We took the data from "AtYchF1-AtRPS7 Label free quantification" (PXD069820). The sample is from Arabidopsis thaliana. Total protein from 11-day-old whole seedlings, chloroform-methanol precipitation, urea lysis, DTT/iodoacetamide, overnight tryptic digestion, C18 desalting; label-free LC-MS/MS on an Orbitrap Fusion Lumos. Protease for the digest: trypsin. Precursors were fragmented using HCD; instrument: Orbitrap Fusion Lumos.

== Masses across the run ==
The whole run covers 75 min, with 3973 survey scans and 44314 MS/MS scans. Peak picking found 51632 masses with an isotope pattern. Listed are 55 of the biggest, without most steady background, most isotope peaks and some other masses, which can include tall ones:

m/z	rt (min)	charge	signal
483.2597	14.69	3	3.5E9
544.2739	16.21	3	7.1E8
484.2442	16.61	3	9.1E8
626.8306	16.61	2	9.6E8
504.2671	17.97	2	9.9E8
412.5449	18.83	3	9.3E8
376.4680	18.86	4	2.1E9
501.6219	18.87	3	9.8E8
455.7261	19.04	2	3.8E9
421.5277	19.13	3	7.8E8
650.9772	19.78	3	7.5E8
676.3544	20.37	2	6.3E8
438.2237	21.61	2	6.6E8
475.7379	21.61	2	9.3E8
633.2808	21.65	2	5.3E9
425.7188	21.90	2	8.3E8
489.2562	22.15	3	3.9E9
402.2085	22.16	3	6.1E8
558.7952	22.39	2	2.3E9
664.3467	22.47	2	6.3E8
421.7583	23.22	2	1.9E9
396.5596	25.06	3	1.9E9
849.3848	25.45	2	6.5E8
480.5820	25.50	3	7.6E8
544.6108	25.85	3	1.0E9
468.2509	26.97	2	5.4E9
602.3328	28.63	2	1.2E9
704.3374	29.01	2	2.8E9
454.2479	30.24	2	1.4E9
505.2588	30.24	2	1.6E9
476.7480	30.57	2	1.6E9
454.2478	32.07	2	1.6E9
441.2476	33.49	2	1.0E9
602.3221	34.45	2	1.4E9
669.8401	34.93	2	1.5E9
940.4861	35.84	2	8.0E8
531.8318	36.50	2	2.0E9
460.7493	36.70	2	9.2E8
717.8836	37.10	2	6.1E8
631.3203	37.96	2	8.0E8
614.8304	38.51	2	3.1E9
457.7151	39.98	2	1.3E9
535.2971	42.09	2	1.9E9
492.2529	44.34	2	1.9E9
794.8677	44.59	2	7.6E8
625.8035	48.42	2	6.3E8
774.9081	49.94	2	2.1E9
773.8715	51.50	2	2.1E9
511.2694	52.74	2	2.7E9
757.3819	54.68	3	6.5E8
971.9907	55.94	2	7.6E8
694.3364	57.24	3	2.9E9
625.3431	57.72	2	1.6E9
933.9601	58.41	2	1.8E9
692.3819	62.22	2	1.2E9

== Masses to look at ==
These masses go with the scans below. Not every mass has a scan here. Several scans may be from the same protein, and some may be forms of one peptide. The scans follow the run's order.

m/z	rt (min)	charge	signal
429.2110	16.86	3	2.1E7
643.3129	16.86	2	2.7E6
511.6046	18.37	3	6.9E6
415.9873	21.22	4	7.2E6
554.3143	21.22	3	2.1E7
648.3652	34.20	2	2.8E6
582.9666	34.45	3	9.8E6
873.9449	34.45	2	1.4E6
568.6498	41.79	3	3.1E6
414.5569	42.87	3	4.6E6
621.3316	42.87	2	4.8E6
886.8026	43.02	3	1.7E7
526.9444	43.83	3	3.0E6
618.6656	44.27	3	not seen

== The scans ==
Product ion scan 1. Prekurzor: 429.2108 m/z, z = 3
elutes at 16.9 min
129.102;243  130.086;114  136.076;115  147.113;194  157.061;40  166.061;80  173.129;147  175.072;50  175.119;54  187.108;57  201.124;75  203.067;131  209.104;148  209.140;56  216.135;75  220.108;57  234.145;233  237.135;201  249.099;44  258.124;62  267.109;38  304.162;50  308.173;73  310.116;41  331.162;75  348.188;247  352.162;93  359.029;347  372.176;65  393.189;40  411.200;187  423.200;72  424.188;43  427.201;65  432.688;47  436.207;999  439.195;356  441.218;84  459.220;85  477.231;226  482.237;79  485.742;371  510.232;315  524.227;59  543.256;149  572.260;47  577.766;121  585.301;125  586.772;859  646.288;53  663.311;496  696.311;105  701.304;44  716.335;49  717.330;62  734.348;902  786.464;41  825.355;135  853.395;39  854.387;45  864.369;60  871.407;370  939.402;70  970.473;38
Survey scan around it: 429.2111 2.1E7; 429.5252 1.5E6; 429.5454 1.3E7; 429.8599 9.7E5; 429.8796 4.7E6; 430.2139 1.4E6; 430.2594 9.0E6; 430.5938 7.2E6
Top hit: ISDVHAWENSK
Reliability: high, 99%
Source protein: Remorin (DBP, O80837)
Assignments: y1-H2O = 129.102, y1-NH3 = 130.086, y1 = 147.113, a2 = 173.129, internal SD-CO = 175.072, b2 = 201.124, internal SD = 203.067, internal HA = 209.104, internal VH-CO = 209.140, y2-H2O = 216.135, y2 = 234.145, internal VH = 237.135, internal AW = 258.124, internal VHA = 308.173, y3-NH3 = 331.162, y3 = 348.188, internal DVH = 352.162, internal DVHA = 423.200, y7-H2O²⁺ = 427.201, y7²⁺ = 436.207, internal SDVH = 439.195, y4-H2O = 459.220, y4 = 477.231, y8²⁺ = 485.742, internal HAWE = 524.227, y9²⁺ = 543.256, y10-H2O²⁺ = 577.766, y10²⁺ = 586.772, y5-NH3 = 646.288, y5 = 663.311, y6-H2O = 716.335, y6 = 734.348, y7-H2O = 853.395, y7-NH3 = 854.387, y7 = 871.407, y8 = 970.473

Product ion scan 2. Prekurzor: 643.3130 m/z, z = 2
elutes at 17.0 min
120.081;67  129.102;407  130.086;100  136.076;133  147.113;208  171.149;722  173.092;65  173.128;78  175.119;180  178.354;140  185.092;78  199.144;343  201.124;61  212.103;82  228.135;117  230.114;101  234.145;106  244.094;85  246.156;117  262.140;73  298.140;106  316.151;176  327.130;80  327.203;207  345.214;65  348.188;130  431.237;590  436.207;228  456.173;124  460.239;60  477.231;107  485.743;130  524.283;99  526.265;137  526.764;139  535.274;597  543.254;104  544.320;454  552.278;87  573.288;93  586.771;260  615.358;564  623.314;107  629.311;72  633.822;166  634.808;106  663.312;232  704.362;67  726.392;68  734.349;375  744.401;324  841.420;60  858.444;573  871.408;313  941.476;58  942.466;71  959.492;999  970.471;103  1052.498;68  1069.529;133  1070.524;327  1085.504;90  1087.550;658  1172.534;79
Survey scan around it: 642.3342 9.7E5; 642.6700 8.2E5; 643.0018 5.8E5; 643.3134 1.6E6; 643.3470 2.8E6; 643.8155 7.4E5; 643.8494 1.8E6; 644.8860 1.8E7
Same neutral mass as scan 1, in a different charge state and at about the same time. The peaks in common include scan 1's y5, y6, y7, y7²⁺, y8, y8²⁺, y9²⁺ and y10²⁺.
Top hit: ISDVHAWENSK
Reliability: high, 99%
Source protein: Remorin (DBP, O80837)
Assignments: y1-H2O = 129.102, y1-NH3 = 130.086, y1 = 147.113, a2 = 173.128, b2 = 201.124, y2 = 234.145, b3-H2O = 298.140, b3 = 316.151, y3 = 348.188, y7²⁺ = 436.207, y4 = 477.231, y8²⁺ = 485.743, a5 = 524.283, y9²⁺ = 543.254, b5 = 552.278, y10²⁺ = 586.771, b6 = 623.314, y5 = 663.312, y6 = 734.349, y7 = 871.408, y8 = 970.471, y9 = 1085.504, y10 = 1172.534
Probable second peptide in the scan: VVQTNEALGQAR, charge 2, m/z 643.35; its peaks: y1 = 175.119, b2 = 199.144, y2 = 246.156, b3 = 327.203, y4 = 431.237, y5 = 544.320, y6 = 615.358, y7 = 744.401, y8 = 858.444, y9 = 959.492, y10 = 1087.550

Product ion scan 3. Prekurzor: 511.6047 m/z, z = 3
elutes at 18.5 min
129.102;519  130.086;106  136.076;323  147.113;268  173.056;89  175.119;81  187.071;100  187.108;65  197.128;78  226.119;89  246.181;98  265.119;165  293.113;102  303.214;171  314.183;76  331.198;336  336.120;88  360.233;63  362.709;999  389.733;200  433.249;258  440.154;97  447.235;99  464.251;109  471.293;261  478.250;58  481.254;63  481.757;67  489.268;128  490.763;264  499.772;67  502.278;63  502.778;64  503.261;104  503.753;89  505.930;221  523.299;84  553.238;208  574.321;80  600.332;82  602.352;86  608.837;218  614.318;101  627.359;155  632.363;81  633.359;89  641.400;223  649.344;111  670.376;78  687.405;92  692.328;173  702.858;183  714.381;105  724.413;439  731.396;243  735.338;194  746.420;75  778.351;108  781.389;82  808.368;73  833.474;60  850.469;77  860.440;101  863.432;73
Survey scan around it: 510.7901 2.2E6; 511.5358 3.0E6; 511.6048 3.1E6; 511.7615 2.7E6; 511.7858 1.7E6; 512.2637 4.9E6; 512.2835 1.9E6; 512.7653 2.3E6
Top hit: KGEELLKAEEMGAK
Reliability: fairly high, 90%
Source protein: Remorin (DBP, O80837)
Assignments: y1-H2O = 129.102, y1-NH3 = 130.086, y1 = 147.113, parent-NH3³⁺ = 505.930, b6 = 670.376, y13²⁺ = 702.858, y7 = 735.338, y8 = 863.432

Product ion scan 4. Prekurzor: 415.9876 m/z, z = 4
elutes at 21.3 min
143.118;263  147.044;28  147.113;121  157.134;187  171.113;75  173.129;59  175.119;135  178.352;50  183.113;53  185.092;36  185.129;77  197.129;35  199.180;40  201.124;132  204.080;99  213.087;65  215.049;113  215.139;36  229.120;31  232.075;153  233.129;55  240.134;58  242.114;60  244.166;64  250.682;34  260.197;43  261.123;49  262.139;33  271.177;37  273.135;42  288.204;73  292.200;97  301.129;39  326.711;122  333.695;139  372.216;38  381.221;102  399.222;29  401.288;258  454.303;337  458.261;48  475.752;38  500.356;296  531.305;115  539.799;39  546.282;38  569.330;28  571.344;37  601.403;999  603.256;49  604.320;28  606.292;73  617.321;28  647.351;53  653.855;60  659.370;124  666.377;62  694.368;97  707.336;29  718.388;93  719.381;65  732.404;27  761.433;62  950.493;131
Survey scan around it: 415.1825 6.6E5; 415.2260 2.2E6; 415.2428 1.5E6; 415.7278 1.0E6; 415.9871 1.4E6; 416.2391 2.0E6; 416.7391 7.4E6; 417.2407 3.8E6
Top hit: ALAVVEKPIEEHTPK
Reliability: high, 99%
Source protein: Remorin (DBP, O80837)
Assignments: y1 = 147.113, a2 = 157.134, b2 = 185.129, y4-NH3²⁺ = 233.129, y2 = 244.166, b5 = 454.303, y8²⁺ = 475.752, y9²⁺ = 539.799, y10²⁺ = 604.320, y11²⁺ = 653.855, y8 = 950.493
Probable second peptide in the scan: AC[Carbamidomethyl]TVLLR, charge 2, m/z 416.74; its peaks: y1 = 175.119, b2 = 232.075, y2 = 288.204, y3 = 401.288, y4 = 500.356, y5 = 601.403, y6 = 761.433

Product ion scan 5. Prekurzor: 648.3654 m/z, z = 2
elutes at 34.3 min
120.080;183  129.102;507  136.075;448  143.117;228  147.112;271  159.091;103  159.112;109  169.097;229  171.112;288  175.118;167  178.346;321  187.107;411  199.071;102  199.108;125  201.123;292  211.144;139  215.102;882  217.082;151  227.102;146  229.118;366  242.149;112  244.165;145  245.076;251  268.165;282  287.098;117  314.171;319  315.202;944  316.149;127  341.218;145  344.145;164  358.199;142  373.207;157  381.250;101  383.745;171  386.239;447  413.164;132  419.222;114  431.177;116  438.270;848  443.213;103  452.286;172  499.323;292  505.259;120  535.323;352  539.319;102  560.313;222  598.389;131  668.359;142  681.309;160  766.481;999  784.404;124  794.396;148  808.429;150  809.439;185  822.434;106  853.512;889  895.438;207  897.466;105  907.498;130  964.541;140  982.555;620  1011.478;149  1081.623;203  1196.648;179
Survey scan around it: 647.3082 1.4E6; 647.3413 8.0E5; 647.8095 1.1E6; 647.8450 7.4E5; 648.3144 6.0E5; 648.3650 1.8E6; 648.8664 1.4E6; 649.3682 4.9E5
Top hit: VDVESPAVLAPAK
Reliability: high, 99%
Source protein: Remorin (DBP, O80837)
Assignments: y1-H2O = 129.102, internal AV-CO = 143.117, y1 = 147.112, internal PA = 169.097, internal AV = 171.112, a2 = 187.107, internal ES-H2O = 199.071, y2-NH3 = 201.123, b2 = 215.102, internal ES = 217.082, internal VE = 229.118, internal PAV = 268.165, b3 = 314.171, y3 = 315.202, internal VES = 316.149, internal DVE = 344.145, internal PAVL = 381.250, y8²⁺ = 383.745, y4 = 386.239, internal DVES = 431.177, b4 = 443.213, internal PAVLA = 452.286, y5 = 499.323, y6 = 598.389, y8 = 766.481, y9 = 853.512, y10-H2O = 964.541, y10 = 982.555, y11 = 1081.623, y12 = 1196.648

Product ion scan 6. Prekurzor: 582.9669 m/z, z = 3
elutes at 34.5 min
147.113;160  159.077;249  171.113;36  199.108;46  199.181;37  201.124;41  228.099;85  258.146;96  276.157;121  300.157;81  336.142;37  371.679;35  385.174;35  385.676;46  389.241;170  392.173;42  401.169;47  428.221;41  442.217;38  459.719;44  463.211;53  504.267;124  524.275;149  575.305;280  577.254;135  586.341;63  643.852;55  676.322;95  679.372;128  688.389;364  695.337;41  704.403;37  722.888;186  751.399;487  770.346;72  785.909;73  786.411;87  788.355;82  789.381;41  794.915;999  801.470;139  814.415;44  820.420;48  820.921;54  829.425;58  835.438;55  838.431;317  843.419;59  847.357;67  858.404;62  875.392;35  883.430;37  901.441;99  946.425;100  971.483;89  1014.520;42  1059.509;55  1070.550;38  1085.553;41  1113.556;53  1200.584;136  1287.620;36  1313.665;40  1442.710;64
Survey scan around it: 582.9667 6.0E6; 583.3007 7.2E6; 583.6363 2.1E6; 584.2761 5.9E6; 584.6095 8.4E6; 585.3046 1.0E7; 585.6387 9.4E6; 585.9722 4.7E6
Top hit: ASSGSADRDVILADLEK
Reliability: high, 99%
Source protein: Remorin (DBP, O80837)
Assignments: y1 = 147.113, b2 = 159.077, b3-H2O = 228.099, y2-H2O = 258.146, y2 = 276.157, internal LAD = 300.157, y3 = 389.241, y4 = 504.267, y5 = 575.305, y10²⁺ = 586.341, y11²⁺ = 643.852, y12²⁺ = 679.372, y6 = 688.389, y13²⁺ = 722.888, y14²⁺ = 751.399, y15-H2O²⁺ = 785.909, y15-H2O²⁺ isotope = 786.411, y15²⁺ = 794.915, y7 = 801.470, y16-H2O²⁺ = 829.425, y16²⁺ = 838.431, b9 = 847.357, b10 = 946.425, b11 = 1059.509
Probable second peptide in the scan: VTDEHIYLVVNAGC[Carbamidomethyl]R, charge 3, m/z 582.63; its peaks: b2 = 201.124, y3 = 392.173, y4 = 463.211, y5 = 577.254, y6 = 676.322, b6 = 695.337, b7 = 858.404, b8 = 971.483, b9 = 1070.550

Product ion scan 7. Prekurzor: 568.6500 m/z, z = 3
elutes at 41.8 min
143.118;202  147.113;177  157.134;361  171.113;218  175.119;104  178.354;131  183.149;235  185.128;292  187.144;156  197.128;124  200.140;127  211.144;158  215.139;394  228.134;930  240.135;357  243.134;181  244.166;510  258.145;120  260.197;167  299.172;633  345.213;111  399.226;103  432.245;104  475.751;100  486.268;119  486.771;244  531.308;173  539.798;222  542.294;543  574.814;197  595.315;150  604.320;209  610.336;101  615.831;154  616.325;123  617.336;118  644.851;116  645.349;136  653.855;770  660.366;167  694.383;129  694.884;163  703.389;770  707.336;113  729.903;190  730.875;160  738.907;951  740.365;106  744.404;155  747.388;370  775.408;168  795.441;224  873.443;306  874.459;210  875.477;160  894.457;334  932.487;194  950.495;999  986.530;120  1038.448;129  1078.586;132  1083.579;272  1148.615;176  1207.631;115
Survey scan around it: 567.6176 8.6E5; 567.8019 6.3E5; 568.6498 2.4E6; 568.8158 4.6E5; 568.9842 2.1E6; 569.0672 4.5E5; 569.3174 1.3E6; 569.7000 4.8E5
Against scan 4, this peptide measures about 43.01 Da heavier. Shared peaks include that scan's y1, y2, y8, y8²⁺, y9²⁺, y10²⁺ and y11²⁺. Shifted by that mass: scan 4's b2 to 228.134.
Top hit: [Carbamyl]-ALAVVEKPIEEHTPK
Reliability: medium, 65%
Source protein: Remorin (DBP, O80837), if the peptide is right
Assignments: internal AV-CO = 143.118, y1 = 147.113, internal LA-CO = 157.134, internal AV = 171.113, internal PI-CO = 183.149, internal LA = 185.128, a2 = 200.140, internal PI = 211.144, internal IE-CO = 215.139, b2 = 228.134, internal EK-H2O = 240.135, internal IE = 243.134, y2 = 244.166, internal EK = 258.145, b3 = 299.172, y3 = 345.213, internal AVVE = 399.226, y8²⁺ = 475.751, y9²⁺ = 539.798, y10-H2O²⁺ = 595.315, y10²⁺ = 604.320, y11-H2O²⁺ = 644.851, y11-H2O²⁺ isotope = 645.349, y11²⁺ = 653.855, y12-H2O²⁺ = 694.383, y12-H2O²⁺ isotope = 694.884, y12²⁺ = 703.389, internal PIEEHT = 707.336, y13-H2O²⁺ = 729.903, y13²⁺ = 738.907, y6 = 740.365, y14²⁺ = 795.441, y8-H2O = 932.487, y8 = 950.495, y9 = 1078.586, y10 = 1207.631

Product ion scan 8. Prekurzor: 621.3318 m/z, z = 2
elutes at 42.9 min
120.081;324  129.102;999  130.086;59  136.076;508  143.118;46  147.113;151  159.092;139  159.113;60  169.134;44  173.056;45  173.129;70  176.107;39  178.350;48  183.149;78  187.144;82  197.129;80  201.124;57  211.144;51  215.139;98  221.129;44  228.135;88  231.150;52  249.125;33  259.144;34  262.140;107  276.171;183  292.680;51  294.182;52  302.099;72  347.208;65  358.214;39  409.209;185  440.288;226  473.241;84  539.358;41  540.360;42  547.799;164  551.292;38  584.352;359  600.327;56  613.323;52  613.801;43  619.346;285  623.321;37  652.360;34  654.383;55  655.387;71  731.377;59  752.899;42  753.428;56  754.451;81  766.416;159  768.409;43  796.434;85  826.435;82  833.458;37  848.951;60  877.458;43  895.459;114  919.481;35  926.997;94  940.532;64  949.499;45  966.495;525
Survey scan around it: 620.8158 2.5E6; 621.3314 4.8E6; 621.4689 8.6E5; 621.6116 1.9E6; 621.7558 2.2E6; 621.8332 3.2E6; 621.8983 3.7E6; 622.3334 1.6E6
Top hit: FKAEFPIFDK
Reliability: high, 99%
Source protein: Probable glutathione peroxidase 2 (GPX2, O04922) (or a close relative)
Assignments: F immonium = 120.081, y1-H2O = 129.102, y1-NH3 = 130.086, y1 = 147.113, b2-NH3 = 259.144, y2 = 262.140, b2 = 276.171, b3 = 347.208, internal FPI = 358.214, y3 = 409.209, internal PIFD = 473.241, y9²⁺ = 547.799, y5 = 619.346, b5 = 623.321, y6 = 766.416, b7 = 833.458, y7 = 895.459, y8 = 966.495
Probable second peptide in the scan: DGEWVDVPPVK, charge 2, m/z 620.81; its peaks: b2 = 173.056, b3 = 302.099, y4 = 440.288, y5 = 539.358, y6 = 654.383

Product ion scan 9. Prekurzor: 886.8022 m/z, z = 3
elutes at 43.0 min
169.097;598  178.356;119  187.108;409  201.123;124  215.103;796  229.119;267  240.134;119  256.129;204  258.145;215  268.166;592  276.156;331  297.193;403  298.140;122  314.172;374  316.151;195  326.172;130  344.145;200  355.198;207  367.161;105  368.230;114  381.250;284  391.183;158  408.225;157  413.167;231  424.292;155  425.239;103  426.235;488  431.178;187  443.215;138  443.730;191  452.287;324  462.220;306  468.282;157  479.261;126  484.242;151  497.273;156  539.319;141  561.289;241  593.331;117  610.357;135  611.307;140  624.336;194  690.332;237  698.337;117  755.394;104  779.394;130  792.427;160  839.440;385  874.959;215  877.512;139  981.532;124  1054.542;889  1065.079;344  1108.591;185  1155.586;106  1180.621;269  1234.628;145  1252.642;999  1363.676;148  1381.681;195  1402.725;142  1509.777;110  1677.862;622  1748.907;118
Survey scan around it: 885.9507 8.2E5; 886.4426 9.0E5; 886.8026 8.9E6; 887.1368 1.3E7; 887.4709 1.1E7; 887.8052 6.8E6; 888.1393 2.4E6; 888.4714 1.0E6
Relative to scan 5, this peptide measures about 1362.67 Da heavier. Shared peaks include scan 5's b2, b3 and b4. Moved by the same mass, divided by the ion's charge: scan 5's y1 to 1509.777 (y14 here), y3 to 1677.862 (y16 here), y4 to 1748.907 (y17 here), y8²⁺ to 1065.079 (y21²⁺ here).
Top hit: VDVESPAVLAPAKEPTPAPVEVADEK
Reliability: high, 99%
Source protein: Remorin (DBP, O80837)
Assignments: internal PA = 169.097, a2 = 187.108, internal VE-CO = 201.123, b2 = 215.103, internal VE = 229.119, internal APA = 240.134, internal SPA = 256.129, y2-H2O = 258.145, internal PAV = 268.166, y2 = 276.156, internal PAK = 297.193, internal VES-H2O = 298.140, b3 = 314.172, internal VES = 316.151, internal PVE = 326.172, internal DVE = 344.145, internal KEP = 355.198, internal APAK = 368.230, internal PAVL = 381.250, y3 = 391.183, internal PVEV = 425.239, internal PAKE = 426.235, internal DVES = 431.178, b4 = 443.215, y8²⁺ = 443.730, internal PAVLA = 452.287, y4 = 462.220, y5 = 561.289, internal PAPVEV = 593.331, internal PVEVAD = 611.307, internal PAKEPT = 624.336, y6 = 690.332, b7 = 698.337, y14²⁺ = 755.394, b8-H2O = 779.394, y16²⁺ = 839.440, y17²⁺ = 874.959, b10 = 981.532, y10 = 1054.542, y21²⁺ = 1065.079, y22²⁺ = 1108.591, y11 = 1155.586, y12-H2O = 1234.628, y12 = 1252.642, y13-H2O = 1363.676, y13 = 1381.681, y14 = 1509.777, y16 = 1677.862, y17 = 1748.907

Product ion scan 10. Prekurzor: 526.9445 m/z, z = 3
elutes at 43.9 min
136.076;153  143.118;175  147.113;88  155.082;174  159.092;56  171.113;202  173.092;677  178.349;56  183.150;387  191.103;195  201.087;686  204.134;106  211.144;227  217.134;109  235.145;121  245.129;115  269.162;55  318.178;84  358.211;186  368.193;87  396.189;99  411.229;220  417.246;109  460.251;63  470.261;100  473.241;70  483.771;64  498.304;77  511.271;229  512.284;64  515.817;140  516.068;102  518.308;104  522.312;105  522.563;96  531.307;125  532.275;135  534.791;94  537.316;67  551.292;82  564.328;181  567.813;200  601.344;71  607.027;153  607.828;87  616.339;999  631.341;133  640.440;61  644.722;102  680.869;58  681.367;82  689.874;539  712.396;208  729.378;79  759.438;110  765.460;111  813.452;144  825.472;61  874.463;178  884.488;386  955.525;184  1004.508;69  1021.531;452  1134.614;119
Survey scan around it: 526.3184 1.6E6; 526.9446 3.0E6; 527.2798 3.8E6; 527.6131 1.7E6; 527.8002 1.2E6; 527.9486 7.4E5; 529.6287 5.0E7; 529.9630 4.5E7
Top hit: AEFPIFDKVDVNGK
Reliability: high, 99%
Source protein: Probable glutathione peroxidase 2 (GPX2, O04922)
Assignments: y1 = 147.113, a2 = 173.092, internal PI-CO = 183.150, b2 = 201.087, y2 = 204.134, internal PI = 211.144, internal FP-CO = 217.134, internal FP = 245.129, y3 = 318.178, internal FPI = 358.211, y11³⁺ = 411.229, y4 = 417.246, y12³⁺ = 460.251, internal PIFD = 473.241, y9²⁺ = 511.271, y5 = 532.275, y10²⁺ = 567.813, y11-NH3²⁺ = 607.828, y11²⁺ = 616.339, y6 = 631.341, y12-H2O²⁺ = 680.869, y12-H2O²⁺ isotope = 681.367, y12²⁺ = 689.874, y7 = 759.438, y8 = 874.463, y9-NH3 = 1004.508, y9 = 1021.531, y10 = 1134.614
Probable second peptide in the scan: VAATSLAFFK, charge 2, m/z 527.80; its peaks: b2 = 171.113, y4 = 512.284, y7 = 813.452, y8 = 884.488, y9 = 955.525

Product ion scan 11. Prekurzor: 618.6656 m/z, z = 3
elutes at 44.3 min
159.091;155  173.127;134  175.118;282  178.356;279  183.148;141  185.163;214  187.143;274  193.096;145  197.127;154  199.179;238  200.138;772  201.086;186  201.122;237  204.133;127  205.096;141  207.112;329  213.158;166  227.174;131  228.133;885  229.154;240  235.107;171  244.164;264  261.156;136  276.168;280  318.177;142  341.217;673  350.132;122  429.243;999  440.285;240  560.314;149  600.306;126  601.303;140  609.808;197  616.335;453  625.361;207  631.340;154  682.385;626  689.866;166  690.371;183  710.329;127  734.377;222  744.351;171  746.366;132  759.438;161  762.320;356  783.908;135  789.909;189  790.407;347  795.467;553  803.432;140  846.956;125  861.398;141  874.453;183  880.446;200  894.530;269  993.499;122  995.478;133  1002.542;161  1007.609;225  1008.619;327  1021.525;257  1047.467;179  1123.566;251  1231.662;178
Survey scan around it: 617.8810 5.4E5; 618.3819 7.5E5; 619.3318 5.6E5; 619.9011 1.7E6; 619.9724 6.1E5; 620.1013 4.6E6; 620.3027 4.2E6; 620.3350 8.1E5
Relative to scan 10, this peptide measures about 275.16 Da heavier. The peaks in common include that scan's y2, y3, y6, y7, y8, y9, y11²⁺ and y12²⁺.
Top hit: FKAEFPIFDKVDVNGK
Reliability: fairly high, 90%
Source protein: Probable glutathione peroxidase 2 (GPX2, O04922)
Assignments: y2 = 204.133, b2 = 276.168, y3 = 318.177, y11²⁺ = 616.335, y6 = 631.340, y12²⁺ = 689.866, y12²⁺ isotope = 690.371, y7 = 759.438, y14²⁺ = 789.909, y14²⁺ isotope = 790.407, y8 = 874.453, y9 = 1021.525, y11 = 1231.662
Probable second peptide in the scan: NILVIGPVPGQK, charge 2, m/z 617.88; its peaks: b2 = 228.133, b3 = 341.217, y4 = 429.243, b4 = 440.285, y6 = 625.361, y7 = 682.385, y8 = 795.467, y9 = 894.530

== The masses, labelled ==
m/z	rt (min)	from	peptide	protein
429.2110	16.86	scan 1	ISDVHAWENSK	DBP
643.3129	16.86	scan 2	ISDVHAWENSK	DBP
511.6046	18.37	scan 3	KGEELLKAEEMGAK	DBP
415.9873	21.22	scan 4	ALAVVEKPIEEHTPK	DBP
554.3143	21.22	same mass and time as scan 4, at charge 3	ALAVVEKPIEEHTPK	DBP
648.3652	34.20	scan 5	VDVESPAVLAPAK	DBP
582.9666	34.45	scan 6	ASSGSADRDVILADLEK	DBP
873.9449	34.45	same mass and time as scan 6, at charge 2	ASSGSADRDVILADLEK	DBP
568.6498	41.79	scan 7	[Carbamyl]-ALAVVEKPIEEHTPK (uncertain)	DBP, if the peptide is right
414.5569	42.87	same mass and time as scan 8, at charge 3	FKAEFPIFDK	GPX2 (or a close relative)
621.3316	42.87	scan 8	FKAEFPIFDK	GPX2 (or a close relative)
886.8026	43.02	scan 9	VDVESPAVLAPAKEPTPAPVEVADEK	DBP
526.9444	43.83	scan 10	AEFPIFDKVDVNGK	GPX2
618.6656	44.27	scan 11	FKAEFPIFDKVDVNGK	GPX2

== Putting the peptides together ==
- Scans 1, 2, 3, 4, 5, 6 and 9: 6 peptides of Remorin (DBP, O80837). These scans cover residues 10-35, 46-60, 62-78, 104-114 and 162-175 of its 190 residues. Scan 7 may belong here too.
- Scans 8, 10 and 11: 3 peptides of Probable glutathione peroxidase 2 (GPX2, O04922). These scans cover residues 92-107 of its 169 residues. 1 of the peptides could also come from a close relative.